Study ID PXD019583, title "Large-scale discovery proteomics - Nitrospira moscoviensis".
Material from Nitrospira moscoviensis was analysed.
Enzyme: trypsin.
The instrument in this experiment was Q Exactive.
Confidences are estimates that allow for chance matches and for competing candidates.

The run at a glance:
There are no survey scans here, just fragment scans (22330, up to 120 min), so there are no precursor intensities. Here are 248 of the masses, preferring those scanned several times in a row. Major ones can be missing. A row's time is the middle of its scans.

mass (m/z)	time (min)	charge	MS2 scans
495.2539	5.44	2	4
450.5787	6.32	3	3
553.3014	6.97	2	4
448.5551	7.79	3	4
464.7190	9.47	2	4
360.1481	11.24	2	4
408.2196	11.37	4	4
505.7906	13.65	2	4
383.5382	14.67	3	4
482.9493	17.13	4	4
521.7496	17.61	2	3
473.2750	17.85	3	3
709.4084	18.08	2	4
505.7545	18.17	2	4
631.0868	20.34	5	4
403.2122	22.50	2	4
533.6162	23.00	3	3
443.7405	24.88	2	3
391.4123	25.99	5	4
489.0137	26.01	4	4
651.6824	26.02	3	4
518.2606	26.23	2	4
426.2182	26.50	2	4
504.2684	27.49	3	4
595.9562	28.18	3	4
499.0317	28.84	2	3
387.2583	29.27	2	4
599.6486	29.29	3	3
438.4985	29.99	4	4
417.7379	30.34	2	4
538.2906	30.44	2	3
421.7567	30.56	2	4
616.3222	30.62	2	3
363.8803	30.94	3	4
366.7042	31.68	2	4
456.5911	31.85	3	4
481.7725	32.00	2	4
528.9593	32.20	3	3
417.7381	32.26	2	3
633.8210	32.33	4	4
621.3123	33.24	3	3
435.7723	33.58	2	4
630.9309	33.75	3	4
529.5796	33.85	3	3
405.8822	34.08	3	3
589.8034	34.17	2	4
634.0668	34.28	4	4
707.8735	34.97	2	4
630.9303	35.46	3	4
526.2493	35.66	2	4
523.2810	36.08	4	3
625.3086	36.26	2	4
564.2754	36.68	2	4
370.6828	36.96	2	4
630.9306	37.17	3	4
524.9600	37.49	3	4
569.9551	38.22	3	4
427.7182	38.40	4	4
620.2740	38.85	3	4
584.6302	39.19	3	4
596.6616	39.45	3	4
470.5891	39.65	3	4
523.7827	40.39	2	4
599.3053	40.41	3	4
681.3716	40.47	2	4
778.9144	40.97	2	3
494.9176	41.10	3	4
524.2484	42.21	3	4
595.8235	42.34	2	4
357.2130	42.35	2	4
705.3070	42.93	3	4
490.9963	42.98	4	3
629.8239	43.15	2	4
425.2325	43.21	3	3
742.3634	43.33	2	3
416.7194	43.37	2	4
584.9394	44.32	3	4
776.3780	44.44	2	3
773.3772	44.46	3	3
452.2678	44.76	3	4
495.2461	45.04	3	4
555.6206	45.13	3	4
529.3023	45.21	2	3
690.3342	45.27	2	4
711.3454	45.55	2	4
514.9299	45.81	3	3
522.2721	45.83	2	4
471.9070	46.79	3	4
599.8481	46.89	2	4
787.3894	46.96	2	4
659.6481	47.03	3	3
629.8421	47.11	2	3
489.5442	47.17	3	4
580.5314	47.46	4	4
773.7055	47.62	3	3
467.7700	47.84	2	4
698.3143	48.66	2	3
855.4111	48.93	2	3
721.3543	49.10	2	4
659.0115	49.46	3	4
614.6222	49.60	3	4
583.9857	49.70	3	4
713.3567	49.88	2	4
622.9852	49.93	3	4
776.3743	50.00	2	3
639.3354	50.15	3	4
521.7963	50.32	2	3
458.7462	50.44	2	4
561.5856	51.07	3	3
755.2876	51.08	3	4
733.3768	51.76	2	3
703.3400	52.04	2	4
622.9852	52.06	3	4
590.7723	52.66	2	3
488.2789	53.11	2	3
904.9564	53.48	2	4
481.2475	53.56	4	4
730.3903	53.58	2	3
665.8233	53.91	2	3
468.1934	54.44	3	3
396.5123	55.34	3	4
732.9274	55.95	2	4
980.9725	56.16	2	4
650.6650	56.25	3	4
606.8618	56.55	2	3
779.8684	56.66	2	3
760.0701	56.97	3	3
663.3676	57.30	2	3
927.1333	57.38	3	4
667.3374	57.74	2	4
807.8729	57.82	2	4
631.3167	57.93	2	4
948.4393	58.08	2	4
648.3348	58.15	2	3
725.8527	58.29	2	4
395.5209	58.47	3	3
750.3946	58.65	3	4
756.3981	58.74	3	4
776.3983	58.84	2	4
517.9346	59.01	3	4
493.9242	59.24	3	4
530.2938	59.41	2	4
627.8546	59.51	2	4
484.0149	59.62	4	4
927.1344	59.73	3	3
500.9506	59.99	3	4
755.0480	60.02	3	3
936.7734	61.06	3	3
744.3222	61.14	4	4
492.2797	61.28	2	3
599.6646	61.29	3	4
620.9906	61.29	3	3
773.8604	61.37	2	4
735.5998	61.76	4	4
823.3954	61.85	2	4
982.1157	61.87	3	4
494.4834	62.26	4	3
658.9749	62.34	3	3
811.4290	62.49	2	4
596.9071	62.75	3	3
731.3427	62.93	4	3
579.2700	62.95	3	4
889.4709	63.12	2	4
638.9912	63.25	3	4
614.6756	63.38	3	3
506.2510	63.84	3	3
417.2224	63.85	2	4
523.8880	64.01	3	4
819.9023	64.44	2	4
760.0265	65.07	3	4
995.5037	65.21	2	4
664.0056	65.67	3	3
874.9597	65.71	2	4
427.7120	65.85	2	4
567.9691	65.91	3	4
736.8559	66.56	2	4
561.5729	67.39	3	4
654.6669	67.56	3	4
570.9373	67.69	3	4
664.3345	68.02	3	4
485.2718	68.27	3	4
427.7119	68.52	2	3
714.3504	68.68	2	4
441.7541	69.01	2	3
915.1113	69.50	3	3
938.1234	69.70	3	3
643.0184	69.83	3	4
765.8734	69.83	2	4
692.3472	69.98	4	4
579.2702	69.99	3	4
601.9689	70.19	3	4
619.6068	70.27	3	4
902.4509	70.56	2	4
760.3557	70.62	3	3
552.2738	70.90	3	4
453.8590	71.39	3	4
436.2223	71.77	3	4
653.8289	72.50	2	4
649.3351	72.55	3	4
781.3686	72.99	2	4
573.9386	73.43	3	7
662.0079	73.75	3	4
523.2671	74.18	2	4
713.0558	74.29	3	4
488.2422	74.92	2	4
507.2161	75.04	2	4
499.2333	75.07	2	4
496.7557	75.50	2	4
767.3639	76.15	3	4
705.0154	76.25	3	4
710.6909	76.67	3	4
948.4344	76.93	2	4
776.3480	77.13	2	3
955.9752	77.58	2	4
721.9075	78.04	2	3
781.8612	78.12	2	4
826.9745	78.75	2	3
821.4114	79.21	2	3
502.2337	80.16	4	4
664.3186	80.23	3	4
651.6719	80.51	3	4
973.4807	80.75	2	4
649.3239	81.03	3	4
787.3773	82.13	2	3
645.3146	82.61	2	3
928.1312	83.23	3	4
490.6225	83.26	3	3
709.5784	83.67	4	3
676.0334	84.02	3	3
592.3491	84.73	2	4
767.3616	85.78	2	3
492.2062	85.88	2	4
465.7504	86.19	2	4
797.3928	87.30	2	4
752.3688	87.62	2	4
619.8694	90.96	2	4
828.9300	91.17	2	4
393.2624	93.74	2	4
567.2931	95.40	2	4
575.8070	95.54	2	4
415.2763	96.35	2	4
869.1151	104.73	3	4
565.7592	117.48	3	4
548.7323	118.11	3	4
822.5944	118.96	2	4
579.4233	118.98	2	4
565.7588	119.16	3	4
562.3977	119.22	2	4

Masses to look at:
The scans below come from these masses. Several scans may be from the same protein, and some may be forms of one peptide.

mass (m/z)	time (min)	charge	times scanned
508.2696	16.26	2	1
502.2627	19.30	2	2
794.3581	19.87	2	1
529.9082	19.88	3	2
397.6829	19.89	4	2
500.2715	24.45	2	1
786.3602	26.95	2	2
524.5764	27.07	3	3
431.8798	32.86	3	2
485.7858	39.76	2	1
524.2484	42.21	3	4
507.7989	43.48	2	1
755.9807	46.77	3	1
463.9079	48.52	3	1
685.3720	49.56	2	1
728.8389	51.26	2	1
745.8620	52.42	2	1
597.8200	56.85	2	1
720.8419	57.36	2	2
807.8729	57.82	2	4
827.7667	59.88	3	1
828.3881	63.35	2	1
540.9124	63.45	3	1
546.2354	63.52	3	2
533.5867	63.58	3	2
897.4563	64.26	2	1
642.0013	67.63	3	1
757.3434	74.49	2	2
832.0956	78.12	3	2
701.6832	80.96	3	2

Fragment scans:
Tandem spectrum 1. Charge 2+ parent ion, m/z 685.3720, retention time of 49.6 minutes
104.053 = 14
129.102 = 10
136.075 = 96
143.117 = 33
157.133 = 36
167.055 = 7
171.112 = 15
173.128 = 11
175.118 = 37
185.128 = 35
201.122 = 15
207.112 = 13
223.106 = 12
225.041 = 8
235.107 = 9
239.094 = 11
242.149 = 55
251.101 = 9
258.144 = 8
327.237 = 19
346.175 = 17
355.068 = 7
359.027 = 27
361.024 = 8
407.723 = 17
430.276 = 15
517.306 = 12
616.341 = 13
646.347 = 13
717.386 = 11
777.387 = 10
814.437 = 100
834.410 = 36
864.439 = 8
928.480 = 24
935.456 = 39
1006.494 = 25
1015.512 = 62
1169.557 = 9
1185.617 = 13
Peptide call: ALGISNPTGEAALR (99%)
Source protein: Glutamate--tRNA ligase (gltX, A0A0K2GIC9)
Matched peaks: 814.437 (y8); 1015.512 (y10); 242.149 (b3); 175.118 (y1); 157.133 (a2); 185.128 (b2); 143.117 (int(LG-CO)); 928.480 (y9); 407.723 (y8^2); 430.276 (y4); 171.112 (int(LG)); 1185.617 (y12); 616.341 (y6); 717.386 (y7); 258.144 (int(GIS))
Likely interfering peptide: LSYATGMETIQR/2 at m/z 685.34, with 201.122 (b2); 517.306 (y4); 646.347 (y5); 777.387 (y6); 834.410 (y7); 935.456 (y8); 1006.494 (y9); 1169.557 (y10)

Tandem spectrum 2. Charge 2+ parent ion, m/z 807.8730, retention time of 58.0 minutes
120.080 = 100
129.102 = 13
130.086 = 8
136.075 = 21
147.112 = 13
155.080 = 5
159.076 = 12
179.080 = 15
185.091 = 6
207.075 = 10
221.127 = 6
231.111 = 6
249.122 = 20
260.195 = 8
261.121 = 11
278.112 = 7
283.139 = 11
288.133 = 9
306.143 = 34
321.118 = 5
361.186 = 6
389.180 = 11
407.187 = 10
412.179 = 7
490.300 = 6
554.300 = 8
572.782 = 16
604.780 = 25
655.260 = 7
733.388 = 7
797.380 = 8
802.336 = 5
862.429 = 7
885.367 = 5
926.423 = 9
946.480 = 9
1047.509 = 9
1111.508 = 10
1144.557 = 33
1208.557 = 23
Peptide call: TGFTPGQENEFM[Oxidation]IK (99%)
Source protein: Putative Nitrite oxidoreductase, alpha subunit (NITMOv2_4538, A0A0K2GJY5)
Matched peaks: 120.080 (F immonium); 306.143 (b3); 1144.557 (y10-CH4SO); 604.780 (y10^2); 1208.557 (y10); 249.122 (int(FT)); 572.782 (y10-CH4SO^2); 129.102 (y1-H2O); 147.112 (y1); 159.076 (b2); 389.180 (b4-H2O); 283.139 (int(PGQ)); 1111.508 (y9); 407.187 (b4); 1047.509 (y9-CH4SO); 926.423 (y7); 288.133 (b3-H2O); 797.380 (y6); 260.195 (y2); 554.300 (y4); 130.086 (y1-NH3); 733.388 (y6-CH4SO); 412.179 (int(PGQE)); 862.429 (y7-CH4SO); 221.127 (int(FT-CO)); 490.300 (y4-CH4SO); 231.111 (int(FT-H2O)); 155.080 (int(PG))

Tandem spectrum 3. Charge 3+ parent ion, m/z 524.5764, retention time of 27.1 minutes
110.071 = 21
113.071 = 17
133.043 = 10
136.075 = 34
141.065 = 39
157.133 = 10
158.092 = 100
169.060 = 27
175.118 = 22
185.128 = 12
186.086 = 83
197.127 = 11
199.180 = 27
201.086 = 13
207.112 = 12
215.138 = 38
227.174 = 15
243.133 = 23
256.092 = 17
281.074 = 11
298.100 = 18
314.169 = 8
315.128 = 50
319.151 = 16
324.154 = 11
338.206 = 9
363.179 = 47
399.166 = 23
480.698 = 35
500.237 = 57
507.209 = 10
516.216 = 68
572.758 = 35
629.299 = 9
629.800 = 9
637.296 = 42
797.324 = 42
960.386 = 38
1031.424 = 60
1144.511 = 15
Peptide call: NAEIIAYC[Carbamidomethyl]HHGMR (99%)
Source protein: Putative Thiosulfate sulfurtransferase GlpE (NITMOv2_4164, A0A0K2GI61)
Matched peaks: 158.092 (a2); 186.086 (b2); 516.216 (y8^2); 1031.424 (y8); 500.237 (y4); 315.128 (b3); 363.179 (y3); 637.296 (y5); 797.324 (y6); 215.138 (int(EI-CO)); 960.386 (y7); 480.698 (y7^2); 572.758 (y9^2); 136.075 (Y immonium); 169.060 (b2-NH3); 199.180 (int(II-CO)); 243.133 (int(EI)); 399.166 (y6^2); 175.118 (y1); 110.071 (H immonium); 298.100 (b3-NH3); 319.151 (y5^2); 1144.511 (y9); 227.174 (int(II)); 201.086 (int(AE)); 185.128 (int(IA)); 157.133 (int(IA-CO)); 133.043 (C(cam) immonium); 629.800 (y10^2+i); 629.299 (y10^2); 314.169 (int(AEI))

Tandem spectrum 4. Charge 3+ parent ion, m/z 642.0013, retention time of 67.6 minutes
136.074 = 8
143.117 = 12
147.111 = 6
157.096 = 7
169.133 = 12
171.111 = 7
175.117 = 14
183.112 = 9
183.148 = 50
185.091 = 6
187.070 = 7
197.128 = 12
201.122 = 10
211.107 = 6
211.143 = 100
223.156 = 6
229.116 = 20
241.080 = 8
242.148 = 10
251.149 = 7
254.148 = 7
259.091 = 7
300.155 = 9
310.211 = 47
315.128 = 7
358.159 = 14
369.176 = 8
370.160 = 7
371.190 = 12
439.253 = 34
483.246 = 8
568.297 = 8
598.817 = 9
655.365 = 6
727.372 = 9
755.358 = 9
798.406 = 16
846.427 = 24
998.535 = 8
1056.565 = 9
Peptide call: EVGDPVTGIPIGNTEANLK (90%)
Source protein: Rubrerythrin (rbr, A0A0K2GF07)
Matched peaks: 846.427 (y8); 229.116 (b2); 201.122 (a2); 1056.565 (y10); 755.358 (b8); 211.107 (b2-H2O); 147.111 (y1); 655.365 (y13-H2O^2)

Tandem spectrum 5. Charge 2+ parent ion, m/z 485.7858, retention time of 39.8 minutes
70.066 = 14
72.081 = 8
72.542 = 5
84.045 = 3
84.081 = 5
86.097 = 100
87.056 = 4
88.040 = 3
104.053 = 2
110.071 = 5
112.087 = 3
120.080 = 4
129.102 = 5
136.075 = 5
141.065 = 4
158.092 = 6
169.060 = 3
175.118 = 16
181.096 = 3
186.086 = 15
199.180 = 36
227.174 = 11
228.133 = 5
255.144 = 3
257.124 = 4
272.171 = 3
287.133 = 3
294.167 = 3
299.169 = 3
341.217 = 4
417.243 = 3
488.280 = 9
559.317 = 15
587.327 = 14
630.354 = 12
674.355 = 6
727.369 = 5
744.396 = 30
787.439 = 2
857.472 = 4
Peptide call: LLNAAALER (99%)
Source protein: PIN domain-containing protein (NITMOv2_3283, A0A0K2GFE7)
Matched peaks: 86.097 (L/I immonium); 199.180 (a2); 744.396 (y7); 175.118 (y1); 559.317 (y5); 630.354 (y6); 227.174 (b2); 488.280 (y4); 158.092 (y1-NH3); 727.369 (y7-NH3); 228.133 (int(LN)); 87.056 (N immonium); 341.217 (b3); 857.472 (y8); 257.124 (int(NAA)); 287.133 (y2-NH3); 417.243 (y3); 84.045 (E-H2O immonium); 112.087 (R-NH3 immonium)
Likely interfering peptide: ANLSPFAPR/2 at m/z 486.76, with 186.086 (b2); 272.171 (y2); 299.169 (b3); 587.327 (y5); 674.355 (y6); 787.439 (y7)

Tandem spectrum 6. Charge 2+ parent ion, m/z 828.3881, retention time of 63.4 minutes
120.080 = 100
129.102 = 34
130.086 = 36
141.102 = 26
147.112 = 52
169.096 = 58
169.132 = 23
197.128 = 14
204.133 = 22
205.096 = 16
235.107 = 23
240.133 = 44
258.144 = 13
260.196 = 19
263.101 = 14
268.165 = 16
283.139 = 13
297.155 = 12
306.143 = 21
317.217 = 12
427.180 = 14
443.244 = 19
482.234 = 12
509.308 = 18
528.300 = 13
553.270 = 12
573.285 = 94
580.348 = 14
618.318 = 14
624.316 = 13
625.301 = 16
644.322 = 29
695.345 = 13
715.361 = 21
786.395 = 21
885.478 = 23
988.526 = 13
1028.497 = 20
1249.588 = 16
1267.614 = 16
Peptide call: TGFTPGQENEFM[Carbamidomethyl]IK (15%) / TGFTPGQE[Carbamidomethyl]NEFMIK (10%) / TGFTPGQENE[Carbamidomethyl]FMIK (10%)
Source protein: Putative Nitrite oxidoreductase, alpha subunit (NITMOv2_4538, A0A0K2GJY5), if the peptide is right
Matched peaks, taking the likeliest candidate: 120.080 (F immonium); 147.112 (y1); 130.086 (y1-NH3); 129.102 (y1-H2O); 306.143 (b3); 260.196 (y2); 1249.588 (y10); 625.301 (y10^2); 283.139 (int(PGQ))

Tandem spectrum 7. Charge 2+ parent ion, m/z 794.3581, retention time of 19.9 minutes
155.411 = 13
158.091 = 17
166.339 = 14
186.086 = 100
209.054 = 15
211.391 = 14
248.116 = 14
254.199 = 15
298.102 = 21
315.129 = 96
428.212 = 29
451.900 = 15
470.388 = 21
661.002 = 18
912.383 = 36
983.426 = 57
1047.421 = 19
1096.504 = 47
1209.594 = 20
Compared with scan 3, the neutral mass is about 15.99 Da heavier. Recurring here: scan 3's b2 and b3. Moved by the same mass: that scan's y8 to 1047.421.
Peptide call: NAEIIAYC[Carbamidomethyl]HHGM[Oxidation]R (90%)
Source protein: Putative Thiosulfate sulfurtransferase GlpE (NITMOv2_4164, A0A0K2GI61)
Matched peaks: 186.086 (b2); 315.129 (b3); 983.426 (y8-CH4SO); 1096.504 (y9-CH4SO); 912.383 (y7-CH4SO); 428.212 (b4); 298.102 (b3-NH3); 1209.594 (y10-CH4SO); 1047.421 (y8); 158.091 (a2)

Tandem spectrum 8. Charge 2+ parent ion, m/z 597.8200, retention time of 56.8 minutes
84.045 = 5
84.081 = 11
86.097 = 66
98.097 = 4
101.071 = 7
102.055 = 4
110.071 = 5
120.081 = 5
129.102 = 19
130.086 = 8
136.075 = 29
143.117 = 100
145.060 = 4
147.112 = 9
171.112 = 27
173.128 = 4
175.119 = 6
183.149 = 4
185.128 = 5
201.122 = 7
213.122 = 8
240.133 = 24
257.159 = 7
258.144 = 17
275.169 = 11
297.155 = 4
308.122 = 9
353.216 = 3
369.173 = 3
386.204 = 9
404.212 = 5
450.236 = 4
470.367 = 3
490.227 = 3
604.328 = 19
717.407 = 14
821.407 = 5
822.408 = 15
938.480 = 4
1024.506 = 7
Peptide call: GLSGYLSLEQK (99%)
Source protein: 4-oxalocrotonate tautomerase (NITMOv2_4236, A0A0K2GI44)
Matched peaks: 143.117 (a2); 86.097 (L/I immonium); 136.075 (Y immonium); 171.112 (b2); 240.133 (b3-H2O); 604.328 (y5); 129.102 (y1-H2O); 258.144 (b3); 717.407 (y6); 275.169 (y2); 84.081 (K-NH3 immonium); 147.112 (y1); 386.204 (y3-H2O); 308.122 (int(SGY)); 130.086 (y1-NH3); 101.071 (Q immonium); 257.159 (y2-H2O); 201.122 (int(LS)); 84.045 (E-H2O immonium); 404.212 (y3); 173.128 (int(LS-CO)); 145.060 (int(SG)); 102.055 (E immonium); 297.155 (b4-H2O)

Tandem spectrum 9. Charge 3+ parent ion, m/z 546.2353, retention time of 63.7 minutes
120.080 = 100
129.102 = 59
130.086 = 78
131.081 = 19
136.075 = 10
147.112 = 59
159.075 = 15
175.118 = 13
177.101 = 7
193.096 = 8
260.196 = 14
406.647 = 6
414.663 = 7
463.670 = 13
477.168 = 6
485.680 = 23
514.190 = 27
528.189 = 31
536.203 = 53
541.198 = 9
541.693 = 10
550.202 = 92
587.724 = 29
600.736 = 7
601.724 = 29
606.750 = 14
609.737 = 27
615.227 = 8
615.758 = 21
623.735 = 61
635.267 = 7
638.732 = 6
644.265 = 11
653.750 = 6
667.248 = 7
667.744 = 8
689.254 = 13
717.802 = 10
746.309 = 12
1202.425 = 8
Peptide call: TGFTPGQENEFMIK, carrying a calcium ion in place of two protons (+37.947 Da) at an undetermined site (40%)
Source protein: Putative Nitrite oxidoreductase, alpha subunit (NITMOv2_4538, A0A0K2GJY5), if the peptide is right
Matched peaks: 120.080 (F immonium); 130.086 (y1-NH3); 129.102 (y1-H2O); 147.112 (y1); 615.758 (y10^2); 131.081 (a2); 159.075 (b2); 260.196 (y2); 606.750 (y10-H2O^2)

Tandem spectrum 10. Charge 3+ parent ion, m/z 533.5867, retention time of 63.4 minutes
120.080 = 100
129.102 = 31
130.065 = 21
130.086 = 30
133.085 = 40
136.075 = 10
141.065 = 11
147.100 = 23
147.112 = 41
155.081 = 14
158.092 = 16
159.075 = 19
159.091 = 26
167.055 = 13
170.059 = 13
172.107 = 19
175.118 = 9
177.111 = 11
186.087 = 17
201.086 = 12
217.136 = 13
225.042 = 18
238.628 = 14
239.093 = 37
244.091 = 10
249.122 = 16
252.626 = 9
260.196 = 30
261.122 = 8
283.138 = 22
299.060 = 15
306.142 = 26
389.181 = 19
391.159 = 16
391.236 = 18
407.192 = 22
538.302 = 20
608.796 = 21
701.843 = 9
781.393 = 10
Relative to scan 2, this peptide measures about 15.99 Da lighter. Recurring here: that scan's b2, b3, b4, y1 and y2. Shifted by that mass: that scan's y4 to 538.302, y6 to 781.393.
Peptide call: TGFTPGQENEFMIK (99%)
Source protein: Putative Nitrite oxidoreductase, alpha subunit (NITMOv2_4538, A0A0K2GJY5)
Matched peaks: 120.080 (F immonium); 147.112 (y1); 129.102 (y1-H2O); 130.086 (y1-NH3); 260.196 (y2); 306.142 (b3); 283.138 (int(PGQ)); 407.192 (b4); 538.302 (y4); 389.181 (b4-H2O); 159.075 (b2); 391.236 (y3); 186.087 (int(GQ)); 249.122 (int(FT)); 391.159 (int(NEF)); 158.092 (int(GQ-CO)); 155.081 (int(PG)); 141.065 (b2-H2O); 244.091 (int(EN)); 781.393 (y6)

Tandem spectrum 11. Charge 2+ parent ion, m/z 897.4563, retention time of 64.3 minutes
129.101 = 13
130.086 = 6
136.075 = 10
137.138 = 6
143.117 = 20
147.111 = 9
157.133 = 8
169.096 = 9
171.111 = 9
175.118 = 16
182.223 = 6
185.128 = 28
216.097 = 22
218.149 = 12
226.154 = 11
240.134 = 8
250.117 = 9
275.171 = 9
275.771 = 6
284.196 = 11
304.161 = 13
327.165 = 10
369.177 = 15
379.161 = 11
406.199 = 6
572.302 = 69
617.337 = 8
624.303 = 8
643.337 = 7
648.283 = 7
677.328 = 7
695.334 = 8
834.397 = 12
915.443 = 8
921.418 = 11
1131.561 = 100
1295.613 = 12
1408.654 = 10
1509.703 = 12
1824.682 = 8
Peptide call: IAVTNYPLSSLSNEER at M+1 (99%)
Source protein: Uncharacterized protein (NITMOv2_2517, A0A0K2GDA5)
Matched peaks: 1131.561 (y10); 185.128 (b2); 216.097 (int(TN)); 143.117 (int(AV-CO)); 175.118 (y1); 304.161 (y2); 834.397 (y7); 1509.703 (y13); 921.418 (y8); 284.196 (b3); 379.161 (int(TNY)); 1408.654 (y12); 136.075 (Y immonium); 171.111 (int(AV)); 157.133 (a2)

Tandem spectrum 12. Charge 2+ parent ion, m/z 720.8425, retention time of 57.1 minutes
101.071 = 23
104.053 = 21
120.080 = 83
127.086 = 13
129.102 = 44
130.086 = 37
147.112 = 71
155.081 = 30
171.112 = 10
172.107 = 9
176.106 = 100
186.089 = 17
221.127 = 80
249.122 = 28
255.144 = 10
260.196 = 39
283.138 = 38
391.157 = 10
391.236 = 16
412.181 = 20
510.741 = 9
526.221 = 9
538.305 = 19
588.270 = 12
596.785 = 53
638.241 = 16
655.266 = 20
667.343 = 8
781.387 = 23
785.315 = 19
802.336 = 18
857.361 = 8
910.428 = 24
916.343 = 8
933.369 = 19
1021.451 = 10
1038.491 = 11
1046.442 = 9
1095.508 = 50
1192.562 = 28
Compared with scan 10, the neutral mass is about 158.07 Da lighter. Recurring here: that scan's y1, y2, y3, y4 and y6. Moved by the same mass: scan 10's b4 to 249.122 (b2 here).
Peptide call: FTPGQENEFMIK (99%)
Source protein: Putative Nitrite oxidoreductase, alpha subunit (NITMOv2_4538, A0A0K2GJY5)
Matched peaks: 120.080 (F immonium); 221.127 (a2); 147.112 (y1); 596.785 (y10^2); 1095.508 (y9); 129.102 (y1-H2O); 260.196 (y2); 283.138 (int(PGQ)); 130.086 (y1-NH3); 155.081 (int(PG)); 249.122 (b2); 1192.562 (y10); 910.428 (y7); 781.387 (y6); 101.071 (Q immonium); 104.053 (M immonium); 655.266 (int(PGQENE)); 412.181 (int(PGQE)); 538.305 (y4); 391.236 (y3); 127.086 (int(PG-CO)); 588.270 (y10-NH3^2); 1038.491 (y8); 391.157 (int(NEF)); 1021.451 (y8-NH3); 526.221 (int(PGQEN)); 510.741 (y8-H2O^2); 667.343 (y5)

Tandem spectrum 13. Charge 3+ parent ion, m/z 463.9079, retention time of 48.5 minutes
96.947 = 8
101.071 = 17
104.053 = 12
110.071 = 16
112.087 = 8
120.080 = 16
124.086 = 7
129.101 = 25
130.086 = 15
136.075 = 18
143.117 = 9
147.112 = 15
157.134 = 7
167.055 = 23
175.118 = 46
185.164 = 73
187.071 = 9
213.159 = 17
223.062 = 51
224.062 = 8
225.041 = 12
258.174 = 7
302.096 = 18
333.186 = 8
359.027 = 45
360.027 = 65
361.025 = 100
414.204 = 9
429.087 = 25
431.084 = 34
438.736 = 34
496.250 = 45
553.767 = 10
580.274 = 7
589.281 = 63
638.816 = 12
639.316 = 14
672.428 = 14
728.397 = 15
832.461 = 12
Peptide call: LVADDMTEALRR (99%)
Source protein: Glycoside hydrolase 15-related protein (NITMOv2_4215, A0A0K2GIA9)
Matched peaks: 185.164 (a2); 589.281 (y10^2); 175.118 (y1); 496.250 (y8^2); 438.736 (y7^2); 302.096 (int(ADD)); 213.159 (b2); 728.397 (y6-NH3); 639.316 (y11^2+i); 104.053 (M immonium); 638.816 (y11^2); 553.767 (y9^2); 112.087 (R-NH3 immonium); 258.174 (y4^2); 580.274 (y10-H2O^2)

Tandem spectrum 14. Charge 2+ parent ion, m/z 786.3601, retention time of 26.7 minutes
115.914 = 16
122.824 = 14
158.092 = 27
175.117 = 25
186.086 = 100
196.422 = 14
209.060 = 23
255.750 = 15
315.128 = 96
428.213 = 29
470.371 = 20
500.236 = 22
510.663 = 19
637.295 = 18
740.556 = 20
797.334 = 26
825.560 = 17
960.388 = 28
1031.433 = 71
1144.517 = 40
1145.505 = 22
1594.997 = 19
The same neutral mass as scan 3, in a different charge state and at about the same time. The peaks in common include scan 3's b3, y1, y4, y5, y6, y7, y8 and y9.
Peptide call: NAEIIAYC[Carbamidomethyl]HHGMR (99%)
Source protein: Putative Thiosulfate sulfurtransferase GlpE (NITMOv2_4164, A0A0K2GI61)
Matched peaks: 186.086 (b2); 315.128 (b3); 1031.433 (y8); 1144.517 (y9); 428.213 (b4); 960.388 (y7); 158.092 (a2); 797.334 (y6); 175.117 (y1); 500.236 (y4); 637.295 (y5)

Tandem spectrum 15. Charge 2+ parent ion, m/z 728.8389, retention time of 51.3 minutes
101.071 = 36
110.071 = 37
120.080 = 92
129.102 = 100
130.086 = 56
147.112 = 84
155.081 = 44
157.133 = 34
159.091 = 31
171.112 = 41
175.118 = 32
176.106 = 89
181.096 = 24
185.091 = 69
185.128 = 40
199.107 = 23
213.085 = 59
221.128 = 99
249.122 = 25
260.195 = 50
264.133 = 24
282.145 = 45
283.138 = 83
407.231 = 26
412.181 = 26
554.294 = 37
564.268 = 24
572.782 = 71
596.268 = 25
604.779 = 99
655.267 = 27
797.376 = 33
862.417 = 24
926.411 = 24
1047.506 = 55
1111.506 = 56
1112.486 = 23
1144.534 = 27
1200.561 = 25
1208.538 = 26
Against scan 12, this peptide measures about 15.99 Da heavier. Recurring here: that scan's b2, y1 and y2. Shifted by that mass: scan 12's y3 to 407.231, y4 to 554.294, y6 to 797.376, y7 to 926.411, y9 to 1111.506.
Peptide call: FTPGQENEFM[Oxidation]IK (99%)
Source protein: Putative Nitrite oxidoreductase, alpha subunit (NITMOv2_4538, A0A0K2GJY5)
Matched peaks: 129.102 (y1-H2O); 604.779 (y10^2); 221.128 (a2); 120.080 (F immonium); 147.112 (y1); 283.138 (int(PGQ)); 572.782 (y10-CH4SO^2); 130.086 (y1-NH3); 1111.506 (y9); 1047.506 (y9-CH4SO); 260.195 (y2); 554.294 (y4); 101.071 (Q immonium); 797.376 (y6); 655.267 (int(PGQENE)); 412.181 (int(PGQE)); 1208.538 (y10); 407.231 (y3); 596.268 (y10-NH3^2); 249.122 (b2); 926.411 (y7)

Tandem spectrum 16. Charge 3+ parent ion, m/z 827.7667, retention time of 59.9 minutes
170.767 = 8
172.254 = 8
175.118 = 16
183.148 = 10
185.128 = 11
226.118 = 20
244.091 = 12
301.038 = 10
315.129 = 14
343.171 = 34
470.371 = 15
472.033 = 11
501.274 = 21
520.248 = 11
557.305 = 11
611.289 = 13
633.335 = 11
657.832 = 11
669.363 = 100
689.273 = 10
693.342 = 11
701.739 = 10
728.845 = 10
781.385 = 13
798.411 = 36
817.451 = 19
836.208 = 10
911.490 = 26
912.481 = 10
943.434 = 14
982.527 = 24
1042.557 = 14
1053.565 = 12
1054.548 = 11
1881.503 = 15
Peptide call: IAPLHGDLPQAAQDAAIEPAPAGTR at M+1 (90%)
Source protein: ATP-dependent RNA helicase HrpB (hrpB, A0A0K2GCM0)
Matched peaks: 669.363 (y7); 798.411 (y8); 911.490 (y9); 982.527 (y10); 501.274 (y5); 226.118 (int(PQ)); 817.451 (b8); 175.118 (y1); 1042.557 (b10); 315.129 (int(AQD)); 781.385 (y8-NH3); 1053.565 (y11); 244.091 (int(QD)); 520.248 (int(PLHGD)); 633.335 (int(PLHGDL)); 185.128 (b2); 557.305 (b11^2)

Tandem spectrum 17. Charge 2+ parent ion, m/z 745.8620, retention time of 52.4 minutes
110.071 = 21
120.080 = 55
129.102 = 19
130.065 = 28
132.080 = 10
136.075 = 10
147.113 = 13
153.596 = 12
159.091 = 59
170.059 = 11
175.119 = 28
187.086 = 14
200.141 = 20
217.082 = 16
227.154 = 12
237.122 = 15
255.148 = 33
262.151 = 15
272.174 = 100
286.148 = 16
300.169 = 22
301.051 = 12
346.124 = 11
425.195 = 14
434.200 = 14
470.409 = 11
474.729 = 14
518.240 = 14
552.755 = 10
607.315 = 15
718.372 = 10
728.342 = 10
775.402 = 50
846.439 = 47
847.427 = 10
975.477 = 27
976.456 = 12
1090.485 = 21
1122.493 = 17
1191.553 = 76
Peptide call: WITDEAGGASQLSR (99%)
Source protein: Uncharacterized protein (NITMOv2_2517, A0A0K2GDA5)
Matched peaks: 272.174 (a2); 1191.553 (y12); 159.091 (W immonium); 775.402 (y8); 846.439 (y9); 175.119 (y1); 975.477 (y10); 300.169 (b2); 217.082 (int(TD)); 262.151 (y2); 346.124 (int(TDE)); 718.372 (y7)

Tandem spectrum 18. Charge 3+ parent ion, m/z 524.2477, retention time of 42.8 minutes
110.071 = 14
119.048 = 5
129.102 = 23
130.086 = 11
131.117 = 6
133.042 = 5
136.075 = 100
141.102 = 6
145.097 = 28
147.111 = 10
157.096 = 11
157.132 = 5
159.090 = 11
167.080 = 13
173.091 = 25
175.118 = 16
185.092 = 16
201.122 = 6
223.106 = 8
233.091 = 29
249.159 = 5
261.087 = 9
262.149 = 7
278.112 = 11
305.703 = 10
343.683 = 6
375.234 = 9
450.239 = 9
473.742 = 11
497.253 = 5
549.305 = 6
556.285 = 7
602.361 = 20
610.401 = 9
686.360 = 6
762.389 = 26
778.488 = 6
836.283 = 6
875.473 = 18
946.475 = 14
Peptide call: YNPSYPYHVTMAK (99%)
Source protein: Putative Nitrite oxidoreductase, alpha subunit (NITMOv2_4538, A0A0K2GJY5)
Matched peaks: 136.075 (Y immonium); 129.102 (y1-H2O); 110.071 (H immonium); 946.475 (y8); 278.112 (b2); 130.086 (y1-NH3); 473.742 (y8^2); 147.111 (y1); 261.087 (b2-NH3); 450.239 (y4); 686.360 (y6); 549.305 (y5); 201.122 (y2-NH3); 343.683 (y6^2)
Likely interfering peptide: TALC[Carbamidomethyl]NIISR/2 at m/z 524.28, with 173.091 (b2); 175.118 (y1); 262.149 (y2); 375.234 (y3); 602.361 (y5); 762.389 (y6); 875.473 (y7)

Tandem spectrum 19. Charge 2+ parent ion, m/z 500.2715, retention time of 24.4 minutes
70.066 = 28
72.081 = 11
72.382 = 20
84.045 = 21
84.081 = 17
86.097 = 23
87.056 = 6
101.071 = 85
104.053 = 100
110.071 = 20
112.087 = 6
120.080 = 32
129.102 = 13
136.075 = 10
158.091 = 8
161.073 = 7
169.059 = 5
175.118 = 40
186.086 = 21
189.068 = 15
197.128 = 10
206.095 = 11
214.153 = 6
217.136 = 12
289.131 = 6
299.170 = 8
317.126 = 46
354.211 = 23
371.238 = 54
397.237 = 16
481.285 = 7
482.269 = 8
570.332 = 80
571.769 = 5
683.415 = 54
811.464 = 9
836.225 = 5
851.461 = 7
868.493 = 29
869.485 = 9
Peptide call: MGQLAQPVR (99%)
Source protein: Glutamate--tRNA ligase (gltX, A0A0K2GIC9)
Matched peaks: 104.053 (M immonium); 101.071 (Q immonium); 570.332 (y5); 371.238 (y3); 683.415 (y6); 317.126 (b3); 175.118 (y1); 868.493 (y8); 70.066 (P immonium); 86.097 (L/I immonium); 354.211 (y3-NH3); 186.086 (int(GQ)); 84.045 (Q-NH3 immonium); 189.068 (b2); 72.081 (V immonium); 197.128 (int(PV)); 299.170 (int(GQL)); 158.091 (y1-NH3); 482.269 (y4-NH3); 481.285 (y4-H2O); 161.073 (a2); 851.461 (y8-NH3); 112.087 (R-NH3 immonium); 289.131 (a3)

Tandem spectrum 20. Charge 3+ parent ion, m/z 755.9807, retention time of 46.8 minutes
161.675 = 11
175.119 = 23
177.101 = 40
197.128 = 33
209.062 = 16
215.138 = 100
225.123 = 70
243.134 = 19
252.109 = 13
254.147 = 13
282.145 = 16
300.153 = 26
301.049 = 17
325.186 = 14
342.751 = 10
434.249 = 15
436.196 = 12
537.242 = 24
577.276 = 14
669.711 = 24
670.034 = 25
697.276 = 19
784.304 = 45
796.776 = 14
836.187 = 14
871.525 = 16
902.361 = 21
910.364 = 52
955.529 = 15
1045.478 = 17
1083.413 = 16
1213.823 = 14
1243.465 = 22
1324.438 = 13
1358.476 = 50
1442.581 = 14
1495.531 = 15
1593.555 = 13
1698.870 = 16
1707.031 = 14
Peptide call: ELGFPLNHDC[Carbamidomethyl]GGNASC[Carbamidomethyl]TTC[Carbamidomethyl]R (99%)
Source protein: 2Fe-2S ferredoxin (fdx, A0A0K2GIL7)
Matched peaks: 215.138 (a2); 225.123 (b2-H2O); 910.364 (y16^2); 1358.476 (y12); 784.304 (y6); 300.153 (b3); 537.242 (y4); 175.119 (y1); 1243.465 (y11); 243.134 (b2); 697.276 (y5); 282.145 (b3-H2O); 1083.413 (y10); 1495.531 (y13); 325.186 (int(PLN)); 796.776 (y14-NH3^2); 252.109 (int(NH)); 436.196 (y3)

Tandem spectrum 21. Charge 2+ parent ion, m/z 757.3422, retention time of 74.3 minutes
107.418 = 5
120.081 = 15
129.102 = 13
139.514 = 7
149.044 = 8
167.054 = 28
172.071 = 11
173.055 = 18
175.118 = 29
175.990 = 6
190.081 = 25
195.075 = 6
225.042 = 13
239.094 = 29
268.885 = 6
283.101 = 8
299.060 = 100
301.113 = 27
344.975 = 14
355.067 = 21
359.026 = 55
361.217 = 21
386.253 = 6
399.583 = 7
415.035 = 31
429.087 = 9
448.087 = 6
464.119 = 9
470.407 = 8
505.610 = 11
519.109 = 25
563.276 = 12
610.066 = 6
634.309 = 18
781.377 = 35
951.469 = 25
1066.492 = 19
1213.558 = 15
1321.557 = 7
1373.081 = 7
Peptide call: DGQFDGLFASDSVR (90%)
Source protein: Polysaccharide lyase-like protein (NITMOv2_3466, A0A0K2GFX5)
Matched peaks: 781.377 (y7); 175.118 (y1); 301.113 (b3); 361.217 (y3); 634.309 (y6); 173.055 (b2); 120.081 (F immonium); 563.276 (y5); 283.101 (b3-H2O); 1321.557 (b13-H2O)

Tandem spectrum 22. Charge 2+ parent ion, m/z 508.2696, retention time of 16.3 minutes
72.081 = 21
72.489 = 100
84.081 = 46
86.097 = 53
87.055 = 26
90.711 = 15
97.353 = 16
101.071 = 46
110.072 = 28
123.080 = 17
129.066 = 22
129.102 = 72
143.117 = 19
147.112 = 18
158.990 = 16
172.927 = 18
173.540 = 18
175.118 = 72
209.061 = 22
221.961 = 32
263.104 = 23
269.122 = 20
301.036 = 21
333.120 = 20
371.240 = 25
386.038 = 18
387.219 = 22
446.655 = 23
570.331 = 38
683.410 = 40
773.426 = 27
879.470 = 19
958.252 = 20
Relative to scan 19, this peptide measures about 16.00 Da heavier. The peaks in common include that scan's y1, y3, y5 and y6. Shifted by that mass: that scan's b3 to 333.120.
Peptide call: M[Oxidation]GQLAQPVR (99%)
Source protein: Glutamate--tRNA ligase (gltX, A0A0K2GIC9)
Matched peaks: 175.118 (y1); 86.097 (L/I immonium); 101.071 (Q immonium); 683.410 (y6); 570.331 (y5); 371.240 (y3); 72.081 (V immonium); 333.120 (b3); 269.122 (b3-CH4SO)

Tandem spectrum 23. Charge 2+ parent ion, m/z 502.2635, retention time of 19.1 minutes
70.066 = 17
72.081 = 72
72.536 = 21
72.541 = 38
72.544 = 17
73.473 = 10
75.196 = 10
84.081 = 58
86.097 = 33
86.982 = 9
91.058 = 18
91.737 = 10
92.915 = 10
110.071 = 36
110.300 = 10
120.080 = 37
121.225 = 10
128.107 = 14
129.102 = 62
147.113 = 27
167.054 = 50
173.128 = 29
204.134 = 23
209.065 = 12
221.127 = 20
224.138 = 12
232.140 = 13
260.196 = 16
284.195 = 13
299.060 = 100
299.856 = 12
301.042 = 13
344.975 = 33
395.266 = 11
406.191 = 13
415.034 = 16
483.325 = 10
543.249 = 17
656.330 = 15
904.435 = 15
Peptide call: VTFLHSN[Deamidated]GK (80%)
Source protein: 2Fe-2S ferredoxin (fdx, A0A0K2GIL7), if the peptide is right
Matched peaks: 72.081 (V immonium); 129.102 (y1-H2O); 84.081 (K-NH3 immonium); 120.080 (F immonium); 110.071 (H immonium); 86.097 (L/I immonium); 173.128 (a2); 147.113 (y1); 204.134 (y2); 543.249 (y5); 656.330 (y6); 904.435 (y8); 406.191 (y4)

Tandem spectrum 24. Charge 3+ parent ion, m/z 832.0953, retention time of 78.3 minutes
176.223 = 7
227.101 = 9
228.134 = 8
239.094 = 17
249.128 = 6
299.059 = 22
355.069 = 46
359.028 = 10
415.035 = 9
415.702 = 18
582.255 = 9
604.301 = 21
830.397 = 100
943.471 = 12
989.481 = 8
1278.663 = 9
Peptide call: AGVTALAITDHDITTAIPEATEAGR (60%)
Source protein: Phosphoesterase (trpH, A0A0K2GB99), if the peptide is right
Matched peaks: 830.397 (y8); 604.301 (y6); 415.702 (y8^2); 227.101 (int(PE)); 1278.663 (b13); 228.134 (b3)

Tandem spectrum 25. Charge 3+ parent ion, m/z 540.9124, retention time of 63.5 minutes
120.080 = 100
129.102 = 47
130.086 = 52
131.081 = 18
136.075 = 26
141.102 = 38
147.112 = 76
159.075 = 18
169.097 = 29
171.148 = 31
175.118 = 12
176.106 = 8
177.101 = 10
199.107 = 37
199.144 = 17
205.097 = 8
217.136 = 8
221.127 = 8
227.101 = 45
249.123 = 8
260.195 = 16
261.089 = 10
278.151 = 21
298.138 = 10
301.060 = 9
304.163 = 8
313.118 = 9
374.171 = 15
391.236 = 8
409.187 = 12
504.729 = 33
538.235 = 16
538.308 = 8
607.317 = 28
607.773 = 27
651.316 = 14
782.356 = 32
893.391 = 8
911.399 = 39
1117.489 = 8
Against scan 10, the neutral mass is about 21.98 Da heavier. The peaks in common include that scan's b2, y1, y2, y3 and y4.
Peptide call: TGFTPGQENEFMIK with a sodium ion in place of a proton (+21.982 Da) (unlocalised) (90%)
Source protein: Putative Nitrite oxidoreductase, alpha subunit (NITMOv2_4538, A0A0K2GJY5)
Matched peaks: 120.080 (F immonium); 147.112 (y1); 130.086 (y1-NH3); 129.102 (y1-H2O); 607.773 (y10^2); 278.151 (a3); 159.075 (b2); 131.081 (a2); 260.195 (y2); 538.308 (y4); 391.236 (y3); 1117.489 (y9)

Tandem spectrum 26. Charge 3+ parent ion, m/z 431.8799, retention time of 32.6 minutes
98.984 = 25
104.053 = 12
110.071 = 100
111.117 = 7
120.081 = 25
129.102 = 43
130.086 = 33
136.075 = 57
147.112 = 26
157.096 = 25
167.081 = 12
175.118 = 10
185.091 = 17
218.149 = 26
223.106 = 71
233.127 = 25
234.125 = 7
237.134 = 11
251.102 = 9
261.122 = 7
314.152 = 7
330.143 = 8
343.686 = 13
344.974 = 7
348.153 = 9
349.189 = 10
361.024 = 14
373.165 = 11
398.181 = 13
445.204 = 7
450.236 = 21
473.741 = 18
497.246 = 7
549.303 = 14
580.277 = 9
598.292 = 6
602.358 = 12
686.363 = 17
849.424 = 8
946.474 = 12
Compared with scan 18, the neutral mass is about 277.10 Da lighter. Recurring here: scan 18's y1, y4, y5, y6, y6^2, y8 and y8^2.
Peptide call: PSYPYHVTMAK (99%)
Source protein: Putative Nitrite oxidoreductase, alpha subunit (NITMOv2_4538, A0A0K2GJY5)
Matched peaks: 110.071 (H immonium); 223.106 (int(SY-CO)); 136.075 (Y immonium); 129.102 (y1-H2O); 130.086 (y1-NH3); 147.112 (y1); 218.149 (y2); 157.096 (a2); 233.127 (int(YP-CO)); 450.236 (y4); 473.741 (y8^2); 185.091 (b2); 686.363 (y6); 549.303 (y5); 398.181 (int(PYH)); 343.686 (y6^2); 104.053 (M immonium); 946.474 (y8); 167.081 (b2-H2O); 237.134 (int(HV)); 373.165 (b6^2); 349.189 (y3); 348.153 (b3); 251.102 (int(SY)); 849.424 (y7); 330.143 (b3-H2O); 261.122 (int(YP)); 445.204 (b4); 497.246 (int(PYHV)); 598.292 (int(PYHVT))

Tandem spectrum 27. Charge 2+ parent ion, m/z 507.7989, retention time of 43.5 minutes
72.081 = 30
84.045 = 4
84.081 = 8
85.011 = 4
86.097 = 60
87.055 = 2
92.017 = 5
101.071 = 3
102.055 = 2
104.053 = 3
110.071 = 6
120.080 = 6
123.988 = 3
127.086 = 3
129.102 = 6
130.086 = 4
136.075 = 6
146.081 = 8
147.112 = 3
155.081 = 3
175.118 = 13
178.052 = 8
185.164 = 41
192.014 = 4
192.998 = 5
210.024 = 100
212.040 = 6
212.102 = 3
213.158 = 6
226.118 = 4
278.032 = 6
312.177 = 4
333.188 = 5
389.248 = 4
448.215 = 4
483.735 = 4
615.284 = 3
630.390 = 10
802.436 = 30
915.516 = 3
Peptide call: VIGDQITLR (99%)
Source protein: Putative Amidase enhancer protein LytB (NITMOv2_0864, A0A0K2G8W1)
Matched peaks: 86.097 (L/I immonium); 185.164 (a2); 72.081 (V immonium); 802.436 (y7); 175.118 (y1); 630.390 (y5); 213.158 (b2); 389.248 (y3); 84.045 (Q-NH3 immonium); 101.071 (Q immonium); 915.516 (y8)

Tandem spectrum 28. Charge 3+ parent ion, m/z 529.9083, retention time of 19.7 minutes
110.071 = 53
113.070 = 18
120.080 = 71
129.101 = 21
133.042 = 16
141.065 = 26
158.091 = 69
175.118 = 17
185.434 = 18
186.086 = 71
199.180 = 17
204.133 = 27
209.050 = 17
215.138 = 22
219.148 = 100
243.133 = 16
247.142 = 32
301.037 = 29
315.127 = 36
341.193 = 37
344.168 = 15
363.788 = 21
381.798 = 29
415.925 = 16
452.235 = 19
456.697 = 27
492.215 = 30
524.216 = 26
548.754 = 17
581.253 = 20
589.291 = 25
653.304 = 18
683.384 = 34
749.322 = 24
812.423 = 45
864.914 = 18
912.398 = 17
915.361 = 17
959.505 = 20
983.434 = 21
Against scan 3, this peptide measures about 16.00 Da heavier. The peaks in common include scan 3's b2, b3 and y1. Moved by the same mass, divided by the ion's charge: scan 3's y5 to 653.304, y8^2 to 524.216.
Peptide call: NAEIIAYC[Carbamidomethyl]HHGM[Oxidation]R (90%)
Source protein: Putative Thiosulfate sulfurtransferase GlpE (NITMOv2_4164, A0A0K2GI61)
Matched peaks: 186.086 (b2); 158.091 (a2); 110.071 (H immonium); 315.127 (b3); 492.215 (y8-CH4SO^2); 524.216 (y8^2); 589.291 (y5-CH4SO); 749.322 (y6-CH4SO); 452.235 (y4-CH4SO); 653.304 (y5); 175.118 (y1); 133.042 (C(cam) immonium)

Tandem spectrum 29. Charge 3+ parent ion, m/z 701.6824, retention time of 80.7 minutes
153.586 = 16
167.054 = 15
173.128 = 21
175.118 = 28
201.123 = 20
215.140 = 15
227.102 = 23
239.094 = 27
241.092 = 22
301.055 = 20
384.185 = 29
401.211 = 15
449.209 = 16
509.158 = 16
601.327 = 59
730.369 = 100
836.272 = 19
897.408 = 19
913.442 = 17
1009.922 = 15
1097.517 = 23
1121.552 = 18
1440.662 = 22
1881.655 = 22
Peptide call: ISPEVHGVYDYIESLPER (90%)
Source protein: Uncharacterized protein (NITMOv2_3298, A0A0K2GFG2)
Matched peaks: 730.369 (y6); 601.327 (y5); 384.185 (y3-NH3); 175.118 (y1); 227.102 (int(PE)); 1097.517 (b10); 173.128 (a2); 201.123 (b2); 401.211 (y3)

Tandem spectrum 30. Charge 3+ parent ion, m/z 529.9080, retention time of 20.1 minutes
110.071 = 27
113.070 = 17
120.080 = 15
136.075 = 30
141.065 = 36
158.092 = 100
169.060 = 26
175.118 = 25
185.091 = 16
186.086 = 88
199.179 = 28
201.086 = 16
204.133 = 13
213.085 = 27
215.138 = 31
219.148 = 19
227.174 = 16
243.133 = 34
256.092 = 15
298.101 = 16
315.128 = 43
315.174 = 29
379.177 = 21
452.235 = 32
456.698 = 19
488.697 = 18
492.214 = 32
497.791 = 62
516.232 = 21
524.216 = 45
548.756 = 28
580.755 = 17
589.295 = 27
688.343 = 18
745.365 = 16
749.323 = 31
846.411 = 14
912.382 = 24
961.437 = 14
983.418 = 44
Same precursor as scan 28 and at about the same time. Shared peaks include scan 28's b2, b3, y1 and y8^2.
Peptide call: NAEIIAYC[Carbamidomethyl]HHGM[Oxidation]R (99%)
Source protein: Putative Thiosulfate sulfurtransferase GlpE (NITMOv2_4164, A0A0K2GI61)
Matched peaks: 158.092 (a2); 186.086 (b2); 524.216 (y8^2); 983.418 (y8-CH4SO); 315.128 (b3); 243.133 (int(EI)); 492.214 (y8-CH4SO^2); 452.235 (y4-CH4SO); 749.323 (y6-CH4SO); 215.138 (int(EI-CO)); 136.075 (Y immonium); 315.174 (y3-CH4SO); 548.756 (y9-CH4SO^2); 199.179 (int(II-CO)); 110.071 (H immonium); 589.295 (y5-CH4SO); 169.060 (b2-NH3); 175.118 (y1); 912.382 (y7-CH4SO); 379.177 (y3); 516.232 (y4); 456.698 (y7-CH4SO^2); 488.697 (y7^2); 580.755 (y9^2); 201.086 (int(AE)); 227.174 (int(II)); 298.101 (b3-NH3)

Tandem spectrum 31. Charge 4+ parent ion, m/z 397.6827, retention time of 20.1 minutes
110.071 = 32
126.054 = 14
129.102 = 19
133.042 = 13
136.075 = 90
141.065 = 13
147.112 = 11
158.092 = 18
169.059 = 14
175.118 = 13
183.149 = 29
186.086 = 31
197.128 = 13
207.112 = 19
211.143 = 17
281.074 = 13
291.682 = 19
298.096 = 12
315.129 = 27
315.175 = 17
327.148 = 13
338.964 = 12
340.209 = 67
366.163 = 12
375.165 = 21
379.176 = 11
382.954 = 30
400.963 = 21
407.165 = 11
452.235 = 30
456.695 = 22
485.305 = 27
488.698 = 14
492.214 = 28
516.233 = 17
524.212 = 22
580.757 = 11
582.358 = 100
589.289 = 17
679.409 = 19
Same neutral mass as scan 30, in a different charge state and at about the same time. Recurring here: that scan's b2, b3, y1, y3, y4, y7^2, y8^2 and y9^2.
Peptide call: NAEIIAYC[Carbamidomethyl]HHGM[Oxidation]R (99%)
Source protein: Putative Thiosulfate sulfurtransferase GlpE (NITMOv2_4164, A0A0K2GI61)
Matched peaks: 136.075 (Y immonium); 110.071 (H immonium); 186.086 (b2); 452.235 (y4-CH4SO); 492.214 (y8-CH4SO^2); 315.129 (b3); 456.695 (y7-CH4SO^2); 524.212 (y8^2); 375.165 (y6-CH4SO^2); 158.092 (a2); 589.289 (y5-CH4SO); 516.233 (y4); 315.175 (y3-CH4SO); 169.059 (b2-NH3); 488.698 (y7^2); 133.042 (C(cam) immonium); 175.118 (y1); 327.148 (y5^2); 379.176 (y3); 407.165 (y6^2); 580.757 (y9^2)

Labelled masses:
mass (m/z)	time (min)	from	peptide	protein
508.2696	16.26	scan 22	M[Oxidation]GQLAQPVR	gltX
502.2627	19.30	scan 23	VTFLHSN[Deamidated]GK (uncertain)	fdx, if the peptide is right
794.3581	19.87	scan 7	NAEIIAYC[Carbamidomethyl]HHGM[Oxidation]R	Putative Thiosulfate sulfurtransferase GlpE (A0A0K2GI61)
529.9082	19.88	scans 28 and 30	NAEIIAYC[Carbamidomethyl]HHGM[Oxidation]R	Putative Thiosulfate sulfurtransferase GlpE (A0A0K2GI61)
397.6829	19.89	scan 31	NAEIIAYC[Carbamidomethyl]HHGM[Oxidation]R	Putative Thiosulfate sulfurtransferase GlpE (A0A0K2GI61)
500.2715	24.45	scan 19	MGQLAQPVR	gltX
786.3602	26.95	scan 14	NAEIIAYC[Carbamidomethyl]HHGMR	Putative Thiosulfate sulfurtransferase GlpE (A0A0K2GI61)
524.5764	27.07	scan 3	NAEIIAYC[Carbamidomethyl]HHGMR	Putative Thiosulfate sulfurtransferase GlpE (A0A0K2GI61)
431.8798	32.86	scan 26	PSYPYHVTMAK	Putative Nitrite oxidoreductase, alpha subunit (A0A0K2GJY5)
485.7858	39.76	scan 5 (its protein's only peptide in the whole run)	LLNAAALER	PIN domain-containing protein (A0A0K2GFE7) (rests on one peptide)
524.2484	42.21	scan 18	YNPSYPYHVTMAK	Putative Nitrite oxidoreductase, alpha subunit (A0A0K2GJY5)
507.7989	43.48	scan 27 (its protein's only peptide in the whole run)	VIGDQITLR	Putative Amidase enhancer protein LytB (A0A0K2G8W1) (rests on one peptide)
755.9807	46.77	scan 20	ELGFPLNHDC[Carbamidomethyl]GGNASC[Carbamidomethyl]TTC[Carbamidomethyl]R	fdx
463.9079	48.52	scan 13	LVADDMTEALRR	Glycoside hydrolase 15-related protein (A0A0K2GIA9)
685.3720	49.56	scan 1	ALGISNPTGEAALR	gltX
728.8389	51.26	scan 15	FTPGQENEFM[Oxidation]IK	Putative Nitrite oxidoreductase, alpha subunit (A0A0K2GJY5)
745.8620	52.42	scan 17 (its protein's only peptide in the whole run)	WITDEAGGASQLSR	Uncharacterized protein (A0A0K2GDA5) (rests on one peptide)
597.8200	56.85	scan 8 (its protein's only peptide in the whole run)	GLSGYLSLEQK	4-oxalocrotonate tautomerase (A0A0K2GI44) (rests on one peptide)
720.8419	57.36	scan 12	FTPGQENEFMIK	Putative Nitrite oxidoreductase, alpha subunit (A0A0K2GJY5)
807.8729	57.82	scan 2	TGFTPGQENEFM[Oxidation]IK	Putative Nitrite oxidoreductase, alpha subunit (A0A0K2GJY5)
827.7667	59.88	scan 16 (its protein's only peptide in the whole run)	IAPLHGDLPQAAQDAAIEPAPAGTR at M+1	hrpB (rests on one peptide)
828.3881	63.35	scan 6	TGFTPGQENEFM[Carbamidomethyl]IK (only a guess)	Putative Nitrite oxidoreductase, alpha subunit (A0A0K2GJY5), if the peptide is right
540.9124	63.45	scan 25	TGFTPGQENEFMIK and a sodium ion in place of a proton (+21.982 Da), position not fixed by the fragments	Putative Nitrite oxidoreductase, alpha subunit (A0A0K2GJY5)
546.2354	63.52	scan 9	TGFTPGQENEFMIK, carrying a calcium ion in place of two protons (+37.947 Da) at an undetermined site (only a guess)	Putative Nitrite oxidoreductase, alpha subunit (A0A0K2GJY5), if the peptide is right
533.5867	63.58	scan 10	TGFTPGQENEFMIK	Putative Nitrite oxidoreductase, alpha subunit (A0A0K2GJY5)
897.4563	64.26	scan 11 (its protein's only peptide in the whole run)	IAVTNYPLSSLSNEER at M+1	Uncharacterized protein (A0A0K2GDA5) (rests on one peptide)
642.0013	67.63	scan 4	EVGDPVTGIPIGNTEANLK	rbr
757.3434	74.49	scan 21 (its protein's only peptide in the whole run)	DGQFDGLFASDSVR	Polysaccharide lyase-like protein (A0A0K2GFX5) (rests on one peptide)
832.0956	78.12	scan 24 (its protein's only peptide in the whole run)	AGVTALAITDHDITTAIPEATEAGR (uncertain)	trpH, if the peptide is right (rests on one peptide)
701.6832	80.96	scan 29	ISPEVHGVYDYIESLPER	Uncharacterized protein (A0A0K2GFG2)

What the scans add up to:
- Scans 1, 19 and 22: 2 peptides of Glutamate--tRNA ligase (gltX, A0A0K2GIC9). These scans cover residues 128-141 and 425-433 of its 471 residues.
- Scans 2, 10, 12, 15, 18, 25 and 26: 4 peptides of Putative Nitrite oxidoreductase, alpha subunit (NITMOv2_4538, A0A0K2GJY5). These scans cover residues 1003-1015 and 1121-1134 of its 1145 residues. Scans 6 and 9 may belong here too.
- Scans 11 and 17: 2 peptides of Uncharacterized protein (NITMOv2_2517, A0A0K2GDA5). These scans cover residues 246-259 and 265-280 of its 426 residues.